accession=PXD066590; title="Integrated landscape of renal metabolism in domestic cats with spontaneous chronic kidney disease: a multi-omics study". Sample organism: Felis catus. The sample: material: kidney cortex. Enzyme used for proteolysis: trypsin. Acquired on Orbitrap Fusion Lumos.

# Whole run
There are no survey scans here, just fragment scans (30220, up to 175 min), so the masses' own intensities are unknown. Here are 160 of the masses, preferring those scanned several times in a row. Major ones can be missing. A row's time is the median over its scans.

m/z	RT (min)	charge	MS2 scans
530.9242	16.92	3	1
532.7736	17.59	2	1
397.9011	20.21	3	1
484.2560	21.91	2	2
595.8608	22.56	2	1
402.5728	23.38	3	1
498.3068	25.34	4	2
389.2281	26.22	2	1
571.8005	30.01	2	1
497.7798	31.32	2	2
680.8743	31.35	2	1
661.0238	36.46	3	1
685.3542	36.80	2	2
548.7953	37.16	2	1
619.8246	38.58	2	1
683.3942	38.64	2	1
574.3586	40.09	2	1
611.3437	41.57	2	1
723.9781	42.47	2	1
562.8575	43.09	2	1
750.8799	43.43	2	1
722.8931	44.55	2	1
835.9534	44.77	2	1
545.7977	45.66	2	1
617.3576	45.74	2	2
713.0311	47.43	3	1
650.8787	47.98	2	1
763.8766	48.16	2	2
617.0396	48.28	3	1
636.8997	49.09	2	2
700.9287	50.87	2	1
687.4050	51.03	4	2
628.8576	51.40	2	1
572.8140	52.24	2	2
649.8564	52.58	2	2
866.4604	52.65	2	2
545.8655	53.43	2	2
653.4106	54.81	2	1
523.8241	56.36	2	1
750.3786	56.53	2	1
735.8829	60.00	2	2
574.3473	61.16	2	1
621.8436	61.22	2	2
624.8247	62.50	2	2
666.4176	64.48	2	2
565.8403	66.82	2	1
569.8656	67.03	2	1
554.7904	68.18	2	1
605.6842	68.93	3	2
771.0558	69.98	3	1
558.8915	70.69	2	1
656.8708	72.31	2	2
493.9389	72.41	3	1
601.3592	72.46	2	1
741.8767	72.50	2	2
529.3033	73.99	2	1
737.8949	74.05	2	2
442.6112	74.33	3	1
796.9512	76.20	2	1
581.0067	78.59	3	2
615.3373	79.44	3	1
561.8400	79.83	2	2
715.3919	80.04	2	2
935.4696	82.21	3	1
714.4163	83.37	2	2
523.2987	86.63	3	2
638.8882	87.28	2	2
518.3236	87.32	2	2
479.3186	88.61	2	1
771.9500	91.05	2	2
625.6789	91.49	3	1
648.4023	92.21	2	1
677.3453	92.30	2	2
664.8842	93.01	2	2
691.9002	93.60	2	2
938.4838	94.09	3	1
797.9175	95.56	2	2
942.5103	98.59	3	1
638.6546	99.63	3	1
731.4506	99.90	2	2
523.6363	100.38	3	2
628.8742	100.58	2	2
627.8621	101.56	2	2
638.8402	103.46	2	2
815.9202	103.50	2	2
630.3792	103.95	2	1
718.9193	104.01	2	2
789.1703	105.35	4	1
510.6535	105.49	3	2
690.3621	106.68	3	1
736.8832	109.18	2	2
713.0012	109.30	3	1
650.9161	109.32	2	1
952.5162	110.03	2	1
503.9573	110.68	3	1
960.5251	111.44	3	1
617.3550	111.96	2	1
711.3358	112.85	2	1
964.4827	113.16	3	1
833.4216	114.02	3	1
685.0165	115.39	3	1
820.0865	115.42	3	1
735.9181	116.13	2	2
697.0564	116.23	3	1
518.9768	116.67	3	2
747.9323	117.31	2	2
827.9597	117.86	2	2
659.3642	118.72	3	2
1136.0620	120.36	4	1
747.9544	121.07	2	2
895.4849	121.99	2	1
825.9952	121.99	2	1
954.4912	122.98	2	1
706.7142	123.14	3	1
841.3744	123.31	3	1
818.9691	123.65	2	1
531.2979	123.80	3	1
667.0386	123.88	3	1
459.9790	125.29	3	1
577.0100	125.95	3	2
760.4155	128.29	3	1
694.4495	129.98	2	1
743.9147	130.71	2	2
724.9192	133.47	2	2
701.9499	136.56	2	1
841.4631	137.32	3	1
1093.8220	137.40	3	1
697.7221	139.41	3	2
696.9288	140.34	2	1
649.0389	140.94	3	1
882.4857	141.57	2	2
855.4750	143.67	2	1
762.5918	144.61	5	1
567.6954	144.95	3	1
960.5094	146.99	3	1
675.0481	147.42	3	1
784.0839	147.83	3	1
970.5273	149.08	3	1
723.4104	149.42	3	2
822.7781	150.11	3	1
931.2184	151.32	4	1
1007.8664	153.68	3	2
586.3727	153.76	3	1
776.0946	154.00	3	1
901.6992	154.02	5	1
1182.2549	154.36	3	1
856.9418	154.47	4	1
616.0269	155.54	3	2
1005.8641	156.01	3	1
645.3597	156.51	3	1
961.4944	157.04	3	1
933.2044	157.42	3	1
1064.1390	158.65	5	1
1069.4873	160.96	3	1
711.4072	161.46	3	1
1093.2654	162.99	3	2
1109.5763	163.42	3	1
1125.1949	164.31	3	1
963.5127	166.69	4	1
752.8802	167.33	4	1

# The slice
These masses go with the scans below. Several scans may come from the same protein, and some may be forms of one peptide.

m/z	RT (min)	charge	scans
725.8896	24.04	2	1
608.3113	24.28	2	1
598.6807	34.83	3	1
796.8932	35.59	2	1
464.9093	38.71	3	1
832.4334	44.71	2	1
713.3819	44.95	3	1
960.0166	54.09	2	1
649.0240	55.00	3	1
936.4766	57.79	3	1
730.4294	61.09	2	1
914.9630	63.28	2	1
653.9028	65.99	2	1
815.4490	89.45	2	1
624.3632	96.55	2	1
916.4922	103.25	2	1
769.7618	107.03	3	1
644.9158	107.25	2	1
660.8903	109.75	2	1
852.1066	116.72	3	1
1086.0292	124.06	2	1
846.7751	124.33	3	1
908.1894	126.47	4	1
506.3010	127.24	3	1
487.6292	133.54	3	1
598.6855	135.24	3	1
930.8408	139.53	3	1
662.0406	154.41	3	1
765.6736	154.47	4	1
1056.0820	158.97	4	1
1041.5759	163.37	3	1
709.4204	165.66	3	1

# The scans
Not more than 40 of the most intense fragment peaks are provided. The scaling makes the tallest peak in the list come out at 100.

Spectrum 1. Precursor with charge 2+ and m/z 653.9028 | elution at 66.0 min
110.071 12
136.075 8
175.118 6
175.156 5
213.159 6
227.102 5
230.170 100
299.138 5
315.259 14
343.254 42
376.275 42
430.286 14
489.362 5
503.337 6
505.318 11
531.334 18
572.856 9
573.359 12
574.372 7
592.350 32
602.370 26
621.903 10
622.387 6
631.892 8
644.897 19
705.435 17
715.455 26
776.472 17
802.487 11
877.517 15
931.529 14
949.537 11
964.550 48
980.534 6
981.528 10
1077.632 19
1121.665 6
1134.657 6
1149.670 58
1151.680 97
Assignment: (tmt)-LSTALSEK(tmt)
Probability: 0.99
Fragment matches:
230.170  intact tag
315.259  a1
343.254  b1
376.275  y1
430.286  b2
503.337  a3
505.318  y2
531.334  b3
574.372  a4
592.350  y3
602.370  b4
644.897  p-H2O 2+
705.435  y4
715.455  b5
776.472  y5
802.487  b6
877.517  y6
931.529  b7
964.550  y7

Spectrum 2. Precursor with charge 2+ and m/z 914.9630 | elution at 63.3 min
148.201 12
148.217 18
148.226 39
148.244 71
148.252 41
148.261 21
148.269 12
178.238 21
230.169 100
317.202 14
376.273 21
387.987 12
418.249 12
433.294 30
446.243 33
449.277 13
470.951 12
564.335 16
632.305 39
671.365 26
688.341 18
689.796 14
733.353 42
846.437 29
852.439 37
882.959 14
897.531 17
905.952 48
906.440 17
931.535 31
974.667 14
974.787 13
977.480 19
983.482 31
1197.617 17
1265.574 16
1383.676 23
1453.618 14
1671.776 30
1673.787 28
Assignment: (tmt)-SEGETIMSSNMGK(tmt)
Probability: 0.99
Fragment matches:
230.169  intact tag
317.202  b1
376.273  y1
418.249  a2
433.294  y2
446.243  b2
564.335  y3
632.305  b4
733.353  b5
846.437  b6
852.439  y6
905.952  p-H2O 2+
906.440  p-NH3 2+
977.480  b7
983.482  y7
1197.617  y9
1265.574  b10
1383.676  y11

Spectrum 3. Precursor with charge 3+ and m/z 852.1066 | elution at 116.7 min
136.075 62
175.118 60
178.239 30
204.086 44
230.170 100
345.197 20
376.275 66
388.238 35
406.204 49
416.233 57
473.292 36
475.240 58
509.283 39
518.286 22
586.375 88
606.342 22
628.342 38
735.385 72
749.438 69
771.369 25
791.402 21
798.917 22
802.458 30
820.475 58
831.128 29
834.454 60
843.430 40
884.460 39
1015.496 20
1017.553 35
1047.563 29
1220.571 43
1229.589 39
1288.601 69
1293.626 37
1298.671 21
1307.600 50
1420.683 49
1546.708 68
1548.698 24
Assignment: (tmt)-GGYVEVVNMDPAVQSQM(ox)QK(tmt)
Probability: 0.90
Fragment matches:
136.075  immonium Y
230.170  intact tag
376.275  y1
606.342  b4
735.385  b5
802.458  y5-CH4SO
834.454  b6
1047.563  b8
1293.626  b10

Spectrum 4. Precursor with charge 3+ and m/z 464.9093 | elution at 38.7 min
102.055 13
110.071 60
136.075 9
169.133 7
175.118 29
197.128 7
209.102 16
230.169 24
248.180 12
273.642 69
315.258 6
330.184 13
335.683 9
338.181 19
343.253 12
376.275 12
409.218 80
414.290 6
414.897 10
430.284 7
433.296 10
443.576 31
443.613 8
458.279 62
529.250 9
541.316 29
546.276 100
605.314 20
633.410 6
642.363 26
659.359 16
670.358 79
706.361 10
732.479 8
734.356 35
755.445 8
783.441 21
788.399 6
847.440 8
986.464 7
Assignment: (tmt)-LDM(ox)EIHAYR
Probability: 0.99
Fragment matches:
102.055  immonium E
110.071  immonium H
136.075  immonium Y
175.118  y1
209.102  internal HA
230.169  intact tag
273.642  y4 2+
315.258  a1
330.184  y5 2+
338.181  y2
343.253  b1
409.218  y3
430.284  a2
443.576  p-CH4SO 3+
458.279  b2
529.250  y4-NH3
541.316  b3-CH4SO
546.276  y4
605.314  b3
659.359  y5
670.358  b4-CH4SO
706.361  a4
734.356  b4
783.441  b5-CH4SO
788.399  y6
847.440  b5
986.464  y8-CH4SO

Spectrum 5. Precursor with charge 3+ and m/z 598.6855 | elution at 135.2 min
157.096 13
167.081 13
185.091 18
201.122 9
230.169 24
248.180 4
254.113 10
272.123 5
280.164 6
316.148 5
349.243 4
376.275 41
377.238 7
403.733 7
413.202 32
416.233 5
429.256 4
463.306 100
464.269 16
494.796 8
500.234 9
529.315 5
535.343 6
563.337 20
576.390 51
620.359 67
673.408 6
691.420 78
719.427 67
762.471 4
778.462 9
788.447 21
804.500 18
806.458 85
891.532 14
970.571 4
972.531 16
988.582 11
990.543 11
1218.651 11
Assignment: (tmt)-FSVGVSPSLDLSK(tmt)
Probability: 0.99
Fragment matches:
157.096  internal VG
167.081  internal SP-H2O
185.091  internal SP
201.122  internal SL
230.169  intact tag
254.113  internal SPS-H2O
272.123  internal SPS
316.148  internal SLD
349.243  a1
376.275  y1
377.238  b1
413.202  internal PSLD
463.306  y2
464.269  b2
494.796  y7 2+
535.343  a3
563.337  b3
576.390  y3
620.359  b4
673.408  y4-H2O
691.420  y4
719.427  b5
778.462  a6
788.447  b6-H2O
804.500  y5
806.458  b6
891.532  y6
970.571  y7-H2O
972.531  b8-H2O
988.582  y7
990.543  b8
1218.651  b10

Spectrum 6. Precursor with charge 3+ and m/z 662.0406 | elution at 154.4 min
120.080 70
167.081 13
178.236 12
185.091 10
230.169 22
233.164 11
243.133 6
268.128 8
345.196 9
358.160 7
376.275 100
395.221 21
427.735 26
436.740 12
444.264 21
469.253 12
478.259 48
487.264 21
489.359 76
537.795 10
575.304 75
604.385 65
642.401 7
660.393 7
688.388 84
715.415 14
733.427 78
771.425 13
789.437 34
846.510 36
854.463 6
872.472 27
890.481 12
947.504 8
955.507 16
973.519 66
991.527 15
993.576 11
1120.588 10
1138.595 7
Assignment: (tmt)-DVMLTTTFLEDIK(tmt)
Probability: 0.99
Fragment matches:
120.080  immonium F
230.169  intact tag
243.133  internal LE
345.196  b1
358.160  internal LED
376.275  y1
444.264  b2
489.359  y2
575.304  b3
604.385  y3
660.393  a4
688.388  b4
715.415  y4-H2O
733.427  y4
771.425  b5-H2O
789.437  b5
846.510  y5
872.472  b6-H2O
890.481  b6
973.519  b7-H2O
991.527  b7
993.576  y6
1120.588  b8-H2O
1138.595  b8

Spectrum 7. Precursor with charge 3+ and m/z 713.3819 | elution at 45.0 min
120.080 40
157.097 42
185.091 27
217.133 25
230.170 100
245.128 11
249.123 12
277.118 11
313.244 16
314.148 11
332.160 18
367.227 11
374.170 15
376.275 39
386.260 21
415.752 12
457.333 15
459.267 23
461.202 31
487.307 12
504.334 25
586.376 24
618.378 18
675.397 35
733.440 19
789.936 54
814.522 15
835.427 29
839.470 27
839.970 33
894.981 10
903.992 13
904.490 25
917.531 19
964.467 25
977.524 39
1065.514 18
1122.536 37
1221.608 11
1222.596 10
Assignment: SPFEVK(tmt)VGTEC(cam)GNQK(tmt)
Probability: 0.99
Fragment matches:
120.080  immonium F
157.097  a2
185.091  b2
217.133  internal PF-CO
230.170  intact tag
245.128  internal PF
249.123  internal FE-CO
277.118  internal FE
314.148  b3-H2O
332.160  b3
374.170  internal PFE
376.275  y1
457.333  internal VK(tmt)
459.267  b6 2+
461.202  b4
487.307  y2-NH3
504.334  y2
586.376  internal EVK(tmt)
618.378  y3
675.397  y4
733.440  internal FEVK(tmt)
789.936  y10 2+
835.427  y5
839.470  y11 2+
839.970  y11 2+ isotope
894.981  y12-H2O 2+
903.992  y12 2+
904.490  y12 2+ isotope
917.531  b6
964.467  y6
977.524  y13 2+
1065.514  y7
1122.536  y8
1221.608  y9

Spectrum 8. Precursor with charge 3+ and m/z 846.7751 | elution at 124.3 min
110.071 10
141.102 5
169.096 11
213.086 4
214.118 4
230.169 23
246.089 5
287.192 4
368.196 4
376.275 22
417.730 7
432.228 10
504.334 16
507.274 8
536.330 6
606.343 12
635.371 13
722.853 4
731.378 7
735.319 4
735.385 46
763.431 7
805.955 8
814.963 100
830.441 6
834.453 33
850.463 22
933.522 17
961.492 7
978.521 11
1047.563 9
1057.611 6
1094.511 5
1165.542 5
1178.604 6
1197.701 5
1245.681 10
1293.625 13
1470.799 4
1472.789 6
Compared with scan 3, this peptide measures about 15.99 Da lighter. The peaks in common include that scan's b4, b5, b6, b8, b10 and y1.
Assignment: (tmt)-GGYVEVVNMDPAVQSQMQK(tmt)
Probability: 0.99
Fragment matches:
141.102  internal PA-CO
169.096  internal PA
213.086  internal DP
214.118  internal VN
230.169  intact tag
246.089  internal NM
287.192  b1
376.275  y1
504.334  y2
507.274  b3
606.343  b4
635.371  y3
735.385  b5
763.431  y4
834.453  b6
850.463  y5
933.522  b7
961.492  y6-NH3
978.521  y6
1047.563  b8
1178.604  b9
1245.681  y9
1293.625  b10

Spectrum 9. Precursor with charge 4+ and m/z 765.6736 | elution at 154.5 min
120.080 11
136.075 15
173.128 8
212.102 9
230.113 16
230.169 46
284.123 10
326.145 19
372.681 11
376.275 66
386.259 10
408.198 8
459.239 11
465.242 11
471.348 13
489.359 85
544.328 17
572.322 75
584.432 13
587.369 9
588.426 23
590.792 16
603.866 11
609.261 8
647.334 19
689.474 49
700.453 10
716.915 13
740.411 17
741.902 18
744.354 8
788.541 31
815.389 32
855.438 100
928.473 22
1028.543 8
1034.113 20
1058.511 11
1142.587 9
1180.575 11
Assignment: (tmt)-DGGIPADPNNIYLSTGASDAIVTVLK(tmt)
Probability: 0.90
Fragment matches:
136.075  immonium Y
212.102  internal PN
230.113  internal TGA
230.169  intact tag
284.123  internal PAD
326.145  internal PNN
376.275  y1
386.259  y5-NH3 2+
459.239  b3
471.348  y2-H2O
489.359  y2
544.328  a4
572.322  b4
588.426  y3
609.261  internal PADPNN
689.474  y4
740.411  b6
788.541  y5
855.438  b7
1180.575  b10

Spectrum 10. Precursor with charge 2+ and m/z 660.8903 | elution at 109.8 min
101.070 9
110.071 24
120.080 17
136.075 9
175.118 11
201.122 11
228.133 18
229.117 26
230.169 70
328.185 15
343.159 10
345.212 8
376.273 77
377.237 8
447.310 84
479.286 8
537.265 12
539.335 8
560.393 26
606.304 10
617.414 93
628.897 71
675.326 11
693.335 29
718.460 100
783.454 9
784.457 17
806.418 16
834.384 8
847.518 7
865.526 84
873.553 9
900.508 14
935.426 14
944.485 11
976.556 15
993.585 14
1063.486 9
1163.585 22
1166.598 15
Assignment: LDVQFTGLAK(tmt)
Probability: 0.99
Fragment matches:
101.070  immonium Q
120.080  immonium F
201.122  a2
228.133  internal VQ
229.117  b2
230.169  intact tag
328.185  b3
343.159  internal DVQ
376.273  y1
447.310  y2
560.393  y3
617.414  y4
718.460  y5
847.518  y6-H2O
865.526  y6
976.556  y7-NH3
993.585  y7

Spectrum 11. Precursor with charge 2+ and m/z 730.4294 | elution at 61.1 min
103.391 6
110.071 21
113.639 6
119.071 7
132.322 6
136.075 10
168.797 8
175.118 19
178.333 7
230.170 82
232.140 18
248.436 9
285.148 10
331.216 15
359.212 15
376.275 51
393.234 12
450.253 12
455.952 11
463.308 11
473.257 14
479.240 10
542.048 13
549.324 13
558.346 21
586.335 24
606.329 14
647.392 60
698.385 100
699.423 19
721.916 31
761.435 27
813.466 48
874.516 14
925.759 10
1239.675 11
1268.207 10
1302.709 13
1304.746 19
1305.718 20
Assignment: (tmt)-ENLLNPSSK(tmt)
Probability: 0.99
Fragment matches:
230.170  intact tag
331.216  a1
359.212  b1
376.275  y1
463.308  y2
473.257  b2
558.346  a3
586.335  b3
647.392  y4
699.423  b4
721.916  p-NH3 2+
761.435  y5
813.466  b5
874.516  y6

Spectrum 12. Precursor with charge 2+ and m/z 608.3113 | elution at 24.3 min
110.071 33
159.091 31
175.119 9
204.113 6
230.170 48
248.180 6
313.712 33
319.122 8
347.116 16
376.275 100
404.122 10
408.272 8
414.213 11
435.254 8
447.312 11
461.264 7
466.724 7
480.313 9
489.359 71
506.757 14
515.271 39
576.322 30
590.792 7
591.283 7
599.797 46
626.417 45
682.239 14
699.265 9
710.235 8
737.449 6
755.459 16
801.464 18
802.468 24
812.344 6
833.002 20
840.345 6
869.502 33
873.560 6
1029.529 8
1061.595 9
Assignment: WC(cam)NEHLK(tmt)
Probability: 0.99
Fragment matches:
110.071  immonium H
159.091  immonium W
230.170  intact tag
319.122  a2
347.116  b2
376.275  y1
404.122  internal C(cam)NE
435.254  y5 2+
489.359  y2
506.757  y6-NH3 2+
515.271  y6 2+
599.797  p-NH3 2+
626.417  y3
710.235  b5-NH3
737.449  y4-H2O
755.459  y4
812.344  a6
840.345  b6
869.502  y5
1029.529  y6

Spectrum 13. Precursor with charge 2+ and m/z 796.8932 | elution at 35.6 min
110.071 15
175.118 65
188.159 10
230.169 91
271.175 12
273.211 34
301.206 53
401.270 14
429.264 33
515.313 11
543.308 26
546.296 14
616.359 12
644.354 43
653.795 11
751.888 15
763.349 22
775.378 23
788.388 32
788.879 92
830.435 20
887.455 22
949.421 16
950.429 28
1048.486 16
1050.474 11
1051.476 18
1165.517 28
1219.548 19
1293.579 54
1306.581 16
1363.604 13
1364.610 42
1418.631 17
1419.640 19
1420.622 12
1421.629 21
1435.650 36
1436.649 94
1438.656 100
Assignment: (tmt)-AQNTWGC(cam)GNSLR
Probability: 0.99
Fragment matches:
175.118  y1
230.169  intact tag
271.175  y2-NH3
273.211  a1
301.206  b1
401.270  a2
429.264  b2
515.313  a3
543.308  b3
546.296  y5
616.359  a4
644.354  b4
763.349  y7
830.435  b5
887.455  b6
949.421  y8
1050.474  y9

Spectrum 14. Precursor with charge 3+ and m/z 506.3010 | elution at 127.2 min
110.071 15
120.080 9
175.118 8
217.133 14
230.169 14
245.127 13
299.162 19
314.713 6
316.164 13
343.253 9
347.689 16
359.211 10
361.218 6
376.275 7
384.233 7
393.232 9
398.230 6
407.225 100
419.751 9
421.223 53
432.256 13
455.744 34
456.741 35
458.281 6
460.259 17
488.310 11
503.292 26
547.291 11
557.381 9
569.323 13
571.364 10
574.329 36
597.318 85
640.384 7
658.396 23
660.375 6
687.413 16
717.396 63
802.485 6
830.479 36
Assignment: (tmt)-ETSIGILAAAVSR
Probability: 0.99
Fragment matches:
175.118  y1
230.169  intact tag
245.127  y2-NH3
359.211  b1
361.218  y3
432.256  y4
460.259  b2
503.292  y5
547.291  b3
574.329  y6
660.375  b4
687.413  y7
717.396  b5
802.485  a6
830.479  b6

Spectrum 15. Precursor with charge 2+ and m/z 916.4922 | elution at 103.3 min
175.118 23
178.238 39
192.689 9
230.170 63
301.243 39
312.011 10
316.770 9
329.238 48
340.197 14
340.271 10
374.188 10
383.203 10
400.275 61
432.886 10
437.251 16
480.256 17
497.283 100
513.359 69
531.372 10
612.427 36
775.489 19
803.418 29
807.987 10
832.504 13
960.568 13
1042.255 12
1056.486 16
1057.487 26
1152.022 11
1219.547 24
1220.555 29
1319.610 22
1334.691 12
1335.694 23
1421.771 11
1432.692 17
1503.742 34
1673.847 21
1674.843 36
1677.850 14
Assignment: no peptide assigned

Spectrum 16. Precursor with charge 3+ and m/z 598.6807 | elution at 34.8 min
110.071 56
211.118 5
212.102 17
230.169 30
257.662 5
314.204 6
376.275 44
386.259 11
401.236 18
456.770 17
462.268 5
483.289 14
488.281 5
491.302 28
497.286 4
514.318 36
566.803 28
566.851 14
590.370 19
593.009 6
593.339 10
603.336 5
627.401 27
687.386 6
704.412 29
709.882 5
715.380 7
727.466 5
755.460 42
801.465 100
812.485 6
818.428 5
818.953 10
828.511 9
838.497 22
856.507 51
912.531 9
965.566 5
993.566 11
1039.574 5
Assignment: (tmt)-GVQLQTHPNVDK(tmt)
Probability: 0.99
Fragment matches:
110.071  immonium H
212.102  internal PN
230.169  intact tag
376.275  y1
386.259  b2
401.236  y5 2+
488.281  b7-H2O 2+
491.302  y2
497.286  b7 2+
514.318  b3
590.370  y3
593.009  p-NH3 3+
593.339  p-NH3 3+ isotope
627.401  b4
687.386  y4-NH3
704.412  y4
709.882  b11 2+
727.466  a5
755.460  b5
801.465  y5
828.511  a6
838.497  b6-H2O
856.507  b6
965.566  a7
993.566  b7
1039.574  y7

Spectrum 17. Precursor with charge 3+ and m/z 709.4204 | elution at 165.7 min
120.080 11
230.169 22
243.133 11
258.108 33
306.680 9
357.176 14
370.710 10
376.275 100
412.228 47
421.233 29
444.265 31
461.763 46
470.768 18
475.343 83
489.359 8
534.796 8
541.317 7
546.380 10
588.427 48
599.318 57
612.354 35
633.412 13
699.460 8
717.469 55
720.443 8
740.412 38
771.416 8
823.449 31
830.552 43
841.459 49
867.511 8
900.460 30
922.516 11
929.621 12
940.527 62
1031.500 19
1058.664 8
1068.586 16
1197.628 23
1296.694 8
Assignment: (tmt)-VDPAQTVQEVLELVK(tmt)
Probability: 0.99
Fragment matches:
230.169  intact tag
243.133  internal LE
258.108  internal QE
357.176  internal VQE
376.275  y1
444.265  b2
475.343  y2
541.317  b3
588.427  y3
612.354  b4
699.460  y4-H2O
717.469  y4
740.412  b5
823.449  b6-H2O
830.552  y5
841.459  b6
922.516  b7-H2O
929.621  y6
940.527  b7
1058.664  y7
1068.586  b8
1197.628  b9
1296.694  b10

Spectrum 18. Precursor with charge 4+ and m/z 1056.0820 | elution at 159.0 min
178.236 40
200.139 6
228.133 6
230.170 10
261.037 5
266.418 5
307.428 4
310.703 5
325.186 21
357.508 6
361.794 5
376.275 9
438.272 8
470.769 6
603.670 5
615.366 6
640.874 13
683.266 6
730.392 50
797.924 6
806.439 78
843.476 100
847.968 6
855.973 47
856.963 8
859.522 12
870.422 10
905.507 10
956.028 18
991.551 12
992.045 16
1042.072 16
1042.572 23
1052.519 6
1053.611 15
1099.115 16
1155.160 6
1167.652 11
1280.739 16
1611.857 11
Assignment: (tmt)-VGSAADIPINISETDLSLLTATVVPPSGREEPC(cam)LLK(tmt)
Probability: 0.90
Fragment matches:
200.139  internal IN-CO
228.133  internal IN
230.170  intact tag
325.186  internal PIN
376.275  y1
438.272  internal IPIN
615.366  b5
730.392  b6
797.924  y12-NH3 2+
806.439  y12 2+
843.476  b7
855.973  y13 2+
859.522  y5
905.507  y14 2+
956.028  y15 2+
991.551  y16 2+
992.045  y16 2+ isotope
1042.072  y17 2+
1042.572  y17 2+ isotope
1053.611  b9
1155.160  y19 2+
1167.652  b10
1280.739  b11
1611.857  y12

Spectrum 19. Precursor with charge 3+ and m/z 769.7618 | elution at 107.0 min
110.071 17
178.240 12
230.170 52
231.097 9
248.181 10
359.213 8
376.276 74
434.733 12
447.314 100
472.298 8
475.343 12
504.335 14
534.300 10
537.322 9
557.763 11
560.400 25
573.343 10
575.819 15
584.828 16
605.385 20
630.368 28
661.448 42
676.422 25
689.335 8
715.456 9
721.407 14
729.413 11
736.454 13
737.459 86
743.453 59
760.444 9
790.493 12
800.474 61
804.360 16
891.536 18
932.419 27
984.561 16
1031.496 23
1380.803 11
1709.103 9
Assignment: (tmt)-EITGIGPSTTTETETIAK(tmt)
Probability: 0.99
Fragment matches:
230.170  intact tag
231.097  internal TE
359.213  b1
376.276  y1
447.314  y2
472.298  b2
560.400  y3
573.343  b3
630.368  b4
661.448  y4
715.456  a5
743.453  b5
790.493  y5
800.474  b6
891.536  y6
984.561  b8

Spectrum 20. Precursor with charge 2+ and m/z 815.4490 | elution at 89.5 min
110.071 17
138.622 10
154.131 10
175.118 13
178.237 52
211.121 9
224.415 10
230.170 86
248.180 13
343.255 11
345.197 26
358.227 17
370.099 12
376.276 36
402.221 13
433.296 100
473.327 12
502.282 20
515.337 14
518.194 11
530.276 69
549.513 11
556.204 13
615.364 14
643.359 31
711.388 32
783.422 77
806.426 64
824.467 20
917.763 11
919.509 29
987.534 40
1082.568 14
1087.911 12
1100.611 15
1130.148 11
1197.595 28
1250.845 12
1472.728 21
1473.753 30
Assignment: (tmt)-DGQIYIYDGK(tmt)
Probability: 0.99
Fragment matches:
230.170  intact tag
345.197  b1
376.276  y1
402.221  b2
433.296  y2
502.282  a3
530.276  b3
615.364  a4
643.359  b4
711.388  y4
806.426  b5
824.467  y5
919.509  b6
987.534  y6
1082.568  b7
1100.611  y7
1197.595  b8

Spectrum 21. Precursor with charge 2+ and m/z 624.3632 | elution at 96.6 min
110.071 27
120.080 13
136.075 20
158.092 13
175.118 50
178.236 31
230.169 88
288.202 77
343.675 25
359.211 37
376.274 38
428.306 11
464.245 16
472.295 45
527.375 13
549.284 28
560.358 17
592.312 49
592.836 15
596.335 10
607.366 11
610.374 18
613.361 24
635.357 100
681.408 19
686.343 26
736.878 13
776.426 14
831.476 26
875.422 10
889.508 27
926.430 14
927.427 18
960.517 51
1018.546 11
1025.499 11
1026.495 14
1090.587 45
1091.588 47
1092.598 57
Assignment: (tmt)-ELYPVELR
Probability: 0.99
Fragment matches:
136.075  immonium Y
158.092  y1-NH3
175.118  y1
230.169  intact tag
288.202  y2
359.211  b1
472.295  b2
596.335  y5-NH3
607.366  a3
613.361  y5
635.357  b3
776.426  y6
831.476  b5
889.508  y7
960.517  b6

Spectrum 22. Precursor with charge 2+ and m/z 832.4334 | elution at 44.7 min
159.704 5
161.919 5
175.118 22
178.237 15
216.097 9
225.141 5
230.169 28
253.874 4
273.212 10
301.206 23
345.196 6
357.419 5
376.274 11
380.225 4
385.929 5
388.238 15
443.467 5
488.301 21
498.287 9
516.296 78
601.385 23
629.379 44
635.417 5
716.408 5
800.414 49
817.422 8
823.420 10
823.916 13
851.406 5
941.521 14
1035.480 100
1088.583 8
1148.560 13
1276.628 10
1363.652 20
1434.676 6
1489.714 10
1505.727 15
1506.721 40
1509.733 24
Assignment: (tmt)-ASQIPSQFSQGER
Probability: 0.99
Fragment matches:
175.118  y1
216.097  internal SQ
230.169  intact tag
273.212  a1
301.206  b1
388.238  b2
488.301  a3
498.287  b3-H2O
516.296  b3
601.385  a4
629.379  b4
823.420  p-H2O 2+
823.916  p-NH3 2+
941.521  b7
1035.480  y9
1088.583  b8
1148.560  y10
1276.628  y11
1363.652  y12

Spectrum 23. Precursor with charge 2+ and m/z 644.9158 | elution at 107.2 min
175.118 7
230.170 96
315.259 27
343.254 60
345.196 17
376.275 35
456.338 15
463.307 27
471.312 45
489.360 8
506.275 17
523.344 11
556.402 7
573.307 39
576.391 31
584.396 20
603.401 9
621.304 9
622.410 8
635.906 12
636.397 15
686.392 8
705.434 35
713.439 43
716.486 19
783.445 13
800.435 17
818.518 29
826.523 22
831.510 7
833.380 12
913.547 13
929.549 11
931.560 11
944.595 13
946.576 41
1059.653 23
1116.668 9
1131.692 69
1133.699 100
Assignment: (tmt)-LQLELSK(tmt)
Probability: 0.99
Fragment matches:
230.170  intact tag
315.259  a1
343.254  b1
376.275  y1
463.307  y2
471.312  b2
556.402  a3
576.391  y3
584.396  b3
635.906  p-H2O 2+
636.397  p-NH3 2+
705.434  y4
713.439  b4
818.518  y5
826.523  b5
913.547  b6
929.549  y6-NH3
946.576  y6

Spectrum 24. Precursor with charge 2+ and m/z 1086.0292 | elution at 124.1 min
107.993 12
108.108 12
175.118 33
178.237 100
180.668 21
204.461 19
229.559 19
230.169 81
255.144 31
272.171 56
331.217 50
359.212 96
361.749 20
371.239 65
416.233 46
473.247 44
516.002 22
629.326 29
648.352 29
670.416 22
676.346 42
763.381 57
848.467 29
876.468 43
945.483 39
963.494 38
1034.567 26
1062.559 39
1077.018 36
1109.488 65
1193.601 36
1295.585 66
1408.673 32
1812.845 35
Assignment: (tmt)-EGPYSISVMYGEEEVPR
Probability: 0.99
Fragment matches:
175.118  y1
230.169  intact tag
255.144  y2-NH3
272.171  y2
331.217  a1
359.212  b1
371.239  y3
416.233  b2
629.326  y5
648.352  a4
676.346  b4
763.381  b5
848.467  a6
876.468  b6
945.483  b7-H2O
963.494  b7
1034.567  a8
1062.559  b8
1077.018  p-H2O 2+
1109.488  y9
1193.601  b9
1295.585  y11
1408.673  y12
1812.845  y16

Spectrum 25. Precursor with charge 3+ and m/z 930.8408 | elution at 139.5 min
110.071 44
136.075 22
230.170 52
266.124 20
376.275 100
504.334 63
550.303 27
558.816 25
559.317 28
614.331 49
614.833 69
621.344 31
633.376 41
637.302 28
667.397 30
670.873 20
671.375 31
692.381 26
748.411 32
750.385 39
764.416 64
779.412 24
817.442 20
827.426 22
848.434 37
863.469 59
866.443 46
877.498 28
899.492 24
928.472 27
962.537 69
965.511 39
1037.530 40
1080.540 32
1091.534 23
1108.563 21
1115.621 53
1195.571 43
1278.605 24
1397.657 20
Assignment: (tmt)-EYDLIVHQLATYPDVNNSIK(tmt)
Probability: 0.90
Fragment matches:
110.071  immonium H
136.075  immonium Y
230.170  intact tag
376.275  y1
550.303  b7 2+
614.331  b8 2+
614.833  b8 2+ isotope
637.302  b3
670.873  b9 2+
671.375  b9 2+ isotope
750.385  b4
863.469  b5
962.537  b6
1115.621  y8
Apparently also in the isolation window: (tmt)-YLDASSVDDTVDSSAC(cam)IMEQK(tmt)/3 at m/z 931.45, with y2 504.334, b3 621.344, y3 633.376, b4 692.381, y4 764.416, b5 779.412, b6 866.443, y5 877.498, b7 965.511, y6 1037.530, b8 1080.540, y7 1108.563, b9 1195.571, y10 1397.657

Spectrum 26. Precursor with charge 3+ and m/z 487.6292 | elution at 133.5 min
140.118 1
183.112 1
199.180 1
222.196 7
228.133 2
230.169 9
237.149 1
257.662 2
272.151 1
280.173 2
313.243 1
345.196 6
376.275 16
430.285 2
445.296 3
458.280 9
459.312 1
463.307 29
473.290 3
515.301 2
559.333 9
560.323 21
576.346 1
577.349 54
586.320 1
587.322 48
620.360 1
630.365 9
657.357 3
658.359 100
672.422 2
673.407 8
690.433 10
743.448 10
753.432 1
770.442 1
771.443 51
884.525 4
Assignment: (tmt)-DLEALLNSK(tmt)
Probability: 0.99
Fragment matches:
228.133  internal LN
230.169  intact tag
280.173  y3-H2O 2+
345.196  b1
376.275  y1
430.285  a2
445.296  y2-H2O
458.280  b2
463.307  y2
559.333  a3
560.323  y3-NH3
577.349  y3
587.322  b3
630.365  a4
658.359  b4
672.422  y4-H2O
673.407  y4-NH3
690.433  y4
743.448  a5
753.432  b5-H2O
771.443  b5
884.525  b6

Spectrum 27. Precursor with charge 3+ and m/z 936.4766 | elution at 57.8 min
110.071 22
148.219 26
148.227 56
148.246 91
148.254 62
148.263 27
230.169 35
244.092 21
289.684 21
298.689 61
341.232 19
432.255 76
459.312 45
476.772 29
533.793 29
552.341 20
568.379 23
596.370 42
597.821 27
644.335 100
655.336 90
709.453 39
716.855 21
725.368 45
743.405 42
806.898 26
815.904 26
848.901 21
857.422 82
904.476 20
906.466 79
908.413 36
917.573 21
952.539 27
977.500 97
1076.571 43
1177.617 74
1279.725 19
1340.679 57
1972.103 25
Assignment: K(tmt)THIQDNQDGTYTVAYVPDVTGR
Probability: 0.99
Fragment matches:
110.071  immonium H
230.169  intact tag
244.092  internal QD
289.684  b3-H2O 2+
298.689  b3 2+
432.255  y4
459.312  b2
476.772  b6 2+
533.793  b7 2+
568.379  a3
596.370  b3
597.821  b8 2+
644.335  y6
655.336  b9 2+
709.453  b4
725.368  b11-H2O 2+
743.405  y7
806.898  b12-H2O 2+
815.904  b12 2+
857.422  b13-H2O 2+
906.466  y8
952.539  b6
977.500  y9
1076.571  y10
1177.617  y11
1340.679  y12

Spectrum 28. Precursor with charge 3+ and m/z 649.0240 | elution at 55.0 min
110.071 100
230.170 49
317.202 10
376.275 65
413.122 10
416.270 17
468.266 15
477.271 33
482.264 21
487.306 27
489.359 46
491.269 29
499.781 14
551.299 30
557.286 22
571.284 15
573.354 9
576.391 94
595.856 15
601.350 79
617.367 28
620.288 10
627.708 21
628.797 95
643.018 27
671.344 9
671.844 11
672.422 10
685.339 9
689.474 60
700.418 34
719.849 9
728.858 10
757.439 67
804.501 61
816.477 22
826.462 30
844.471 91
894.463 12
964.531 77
Assignment: (tmt)-SVANVGSHC(cam)DLSLK(tmt)
Probability: 0.99
Fragment matches:
110.071  immonium H
230.170  intact tag
317.202  b1
376.275  y1
413.122  internal HC(cam)D
416.270  b2
482.264  b8-H2O 2+
487.306  b3
489.359  y2
491.269  b8 2+
551.299  y7 2+
571.284  b9 2+
573.354  a4
576.391  y3
601.350  b4
620.288  b10-NH3 2+
628.797  b10 2+
643.018  p-H2O 3+
672.422  a5
685.339  b11 2+
689.474  y4
700.418  b5
719.849  b12-H2O 2+
728.858  b12 2+
757.439  b6
804.501  y5
816.477  a7
826.462  b7-H2O
844.471  b7
964.531  y6

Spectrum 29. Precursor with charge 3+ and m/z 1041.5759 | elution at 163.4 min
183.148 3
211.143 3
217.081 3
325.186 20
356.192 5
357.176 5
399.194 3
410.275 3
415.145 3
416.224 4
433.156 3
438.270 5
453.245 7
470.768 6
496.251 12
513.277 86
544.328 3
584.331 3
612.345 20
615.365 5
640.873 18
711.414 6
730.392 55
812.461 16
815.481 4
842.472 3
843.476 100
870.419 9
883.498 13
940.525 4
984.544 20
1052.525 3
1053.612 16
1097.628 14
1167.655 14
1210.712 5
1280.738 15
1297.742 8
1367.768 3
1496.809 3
Relative to scan 18, this peptide measures about 1098.59 Da lighter. Recurring here: scan 18's b5, b6, b7, b9, b10 and b11. Shifted by that mass: that scan's y12 to 513.277 (y5 here).
Assignment: (tmt)-VGSAADIPINISETDLSLLTATVVPPSGR
Probability: 0.99
Fragment matches:
183.148  internal IP-CO
211.143  internal IP
217.081  internal SE
325.186  internal PIN
399.194  y4-NH3
416.224  y4
433.156  internal SETD
438.270  internal IPIN
496.251  y5-NH3
513.277  y5
544.328  b4
612.345  y6
615.365  b5
711.414  y7
730.392  b6
812.461  y8
815.481  a7
843.476  b7
883.498  y9
940.525  b8
984.544  y10
1053.612  b9
1097.628  y11
1167.655  b10
1210.712  y12
1280.738  b11
1297.742  y13
1367.768  b12
1496.809  b13

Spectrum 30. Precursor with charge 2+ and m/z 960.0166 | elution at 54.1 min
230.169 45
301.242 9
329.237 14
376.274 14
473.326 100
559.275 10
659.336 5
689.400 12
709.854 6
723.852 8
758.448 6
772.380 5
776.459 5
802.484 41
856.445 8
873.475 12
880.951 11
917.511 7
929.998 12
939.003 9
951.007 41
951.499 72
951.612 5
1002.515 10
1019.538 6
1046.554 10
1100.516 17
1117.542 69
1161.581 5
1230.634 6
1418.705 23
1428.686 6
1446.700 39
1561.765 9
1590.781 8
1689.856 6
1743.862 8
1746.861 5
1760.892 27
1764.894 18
Assignment: (tmt)-VWSRDEDISEPK(tmt)
Probability: 0.99
Fragment matches:
230.169  intact tag
301.242  a1
329.237  b1
376.274  y1
473.326  y2
559.275  b7 2+
659.336  b9 2+
689.400  y4
723.852  b10 2+
758.448  b4
772.380  b11 2+
802.484  y5
856.445  b5-NH3
873.475  b5
917.511  y6
951.007  p-H2O 2+
951.499  p-NH3 2+
1002.515  b6
1046.554  y7
1100.516  b7-NH3
1117.542  b7
1161.581  y8
1230.634  b8
1418.705  a10
1428.686  b10-H2O
1446.700  b10
1590.781  y11

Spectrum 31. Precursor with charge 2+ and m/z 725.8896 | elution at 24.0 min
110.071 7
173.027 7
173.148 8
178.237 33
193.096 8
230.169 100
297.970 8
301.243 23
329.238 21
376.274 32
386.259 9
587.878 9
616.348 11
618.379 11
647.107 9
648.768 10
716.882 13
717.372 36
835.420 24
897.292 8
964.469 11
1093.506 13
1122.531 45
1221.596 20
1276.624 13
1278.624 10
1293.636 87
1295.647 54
Against scan 7, the neutral mass is about 687.36 Da lighter. Recurring here: that scan's y1, y3, y5, y6 and y8.
Assignment: (tmt)-VGTEC(cam)GNQK(tmt)
Probability: 0.99
Fragment matches:
230.169  intact tag
301.243  a1
329.238  b1
376.274  y1
386.259  b2
616.348  b4
618.379  y3
716.882  p-H2O 2+
717.372  p-NH3 2+
835.420  y5
964.469  y6
1122.531  y8

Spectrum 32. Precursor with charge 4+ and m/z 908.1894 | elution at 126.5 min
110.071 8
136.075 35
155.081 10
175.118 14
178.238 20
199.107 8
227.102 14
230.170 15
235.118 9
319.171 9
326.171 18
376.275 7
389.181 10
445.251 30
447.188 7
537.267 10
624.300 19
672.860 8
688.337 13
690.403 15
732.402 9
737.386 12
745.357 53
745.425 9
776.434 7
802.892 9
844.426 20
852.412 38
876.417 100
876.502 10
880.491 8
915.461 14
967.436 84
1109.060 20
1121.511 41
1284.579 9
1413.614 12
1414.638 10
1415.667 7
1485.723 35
Assignment: (tmt)-C(cam)FSIDDPGYEPEVVAVHPSGETVAVGGADGNVR
Probability: 0.90
Fragment matches:
110.071  immonium H
136.075  immonium Y
155.081  internal PG
175.118  y1
199.107  internal EP-CO
227.102  internal EP
230.170  intact tag
235.118  internal HP
326.171  internal PEV
445.251  y4
447.188  internal PGYE
537.267  b2
624.300  b3
688.337  y7
737.386  b4
745.357  y8
802.892  y17-H2O 2+
844.426  y9
852.412  b5
915.461  y10
967.436  b6
1109.060  y23 2+
1121.511  b8
1284.579  b9
1413.614  b10
1485.723  y16

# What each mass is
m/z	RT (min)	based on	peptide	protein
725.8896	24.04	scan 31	(tmt)-VGTEC(cam)GNQK(tmt)	FLNA
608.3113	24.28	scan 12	WC(cam)NEHLK(tmt)	FLNA
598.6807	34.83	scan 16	(tmt)-GVQLQTHPNVDK(tmt)	ARCN1
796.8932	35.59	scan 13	(tmt)-AQNTWGC(cam)GNSLR	LMNA
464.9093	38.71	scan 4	(tmt)-LDM(ox)EIHAYR	LMNA
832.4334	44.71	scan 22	(tmt)-ASQIPSQFSQGER	PM20D1
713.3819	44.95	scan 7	SPFEVK(tmt)VGTEC(cam)GNQK(tmt)	FLNA
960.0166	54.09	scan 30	(tmt)-VWSRDEDISEPK(tmt)	GSTK1
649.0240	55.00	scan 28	(tmt)-SVANVGSHC(cam)DLSLK(tmt)	FLNA
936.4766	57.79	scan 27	K(tmt)THIQDNQDGTYTVAYVPDVTGR	FLNA
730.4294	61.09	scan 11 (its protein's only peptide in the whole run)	(tmt)-ENLLNPSSK(tmt)	SPG11 (rests on one peptide)
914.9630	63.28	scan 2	(tmt)-SEGETIMSSNMGK(tmt)	ARCN1
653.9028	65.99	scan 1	(tmt)-LSTALSEK(tmt)	LMNA
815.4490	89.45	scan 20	(tmt)-DGQIYIYDGK(tmt)	WDR1
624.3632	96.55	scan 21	(tmt)-ELYPVELR	PPCS
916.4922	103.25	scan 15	unlabelled	-
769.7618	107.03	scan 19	(tmt)-EITGIGPSTTTETETIAK(tmt)	VPS26A
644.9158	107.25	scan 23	(tmt)-LQLELSK(tmt)	LMNA
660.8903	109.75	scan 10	LDVQFTGLAK(tmt)	FLNA
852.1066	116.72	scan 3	(tmt)-GGYVEVVNMDPAVQSQM(ox)QK(tmt)	GPT
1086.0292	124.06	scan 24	(tmt)-EGPYSISVMYGEEEVPR	FLNA
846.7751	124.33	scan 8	(tmt)-GGYVEVVNMDPAVQSQMQK(tmt)	GPT
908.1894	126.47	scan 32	(tmt)-C(cam)FSIDDPGYEPEVVAVHPSGETVAVGGADGNVR	WDR1
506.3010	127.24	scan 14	(tmt)-ETSIGILAAAVSR	PM20D1
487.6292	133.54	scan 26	(tmt)-DLEALLNSK(tmt)	LMNA
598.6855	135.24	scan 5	(tmt)-FSVGVSPSLDLSK(tmt)	FLNA
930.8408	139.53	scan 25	(tmt)-EYDLIVHQLATYPDVNNSIK(tmt)	VPS26A
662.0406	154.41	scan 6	(tmt)-DVMLTTTFLEDIK(tmt)	Complement component C9 (A0ABI8A5A3)
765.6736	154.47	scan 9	(tmt)-DGGIPADPNNIYLSTGASDAIVTVLK(tmt)	GPT
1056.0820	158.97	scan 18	(tmt)-VGSAADIPINISETDLSLLTATVVPPSGREEPC(cam)LLK(tmt)	FLNA
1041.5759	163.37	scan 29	(tmt)-VGSAADIPINISETDLSLLTATVVPPSGR	FLNA
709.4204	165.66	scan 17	(tmt)-VDPAQTVQEVLELVK(tmt)	PM20D1

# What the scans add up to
- Scans 1, 4, 13, 23 and 26: 5 peptides of Lamin A/C (LMNA, A0ABI7X8J7). These scans cover residues 102-108, 136-144, 148-155, 369-377 and 516-527 of its 634 residues.
- Scans 2 and 16: 2 peptides of Coatomer subunit delta (ARCN1, A0ABI8ACA0). These scans cover residues 221-233 and 301-312 of its 488 residues.
- Scans 3, 8 and 9: 2 peptides of alanine transaminase (GPT, A0ABI7VSH9). These scans cover residues 144-169 and 324-342 of its 557 residues.
- Scans 5, 7, 10, 12, 18, 24, 27, 28, 29 and 31: 10 peptides of Calponin-homology (CH) domain-containing protein (FLNA, A0ABI7VSR4). These scans cover residues 52-58, 564-578, 907-916, 961-973, 1516-1532, 1593-1615, 1965-2000 and 2152-2165 of its 2647 residues.
- Scans 14, 17 and 22: 3 peptides of Peptidase M20 dimerisation domain-containing protein (PM20D1, A0ABI7XTH0). These scans cover residues 36-48, 265-277 and 365-379 of its 503 residues.
- Scans 19 and 25: 2 peptides of VPS26, retromer complex component A (VPS26A, A0ABI7Y685). These scans cover residues 179-198 and 248-265 of its 360 residues.
- Scans 20 and 32: 2 peptides of WD repeat domain 1 (WDR1, A0ABI7ZXA9). These scans cover residues 210-219 and 438-470 of its 606 residues.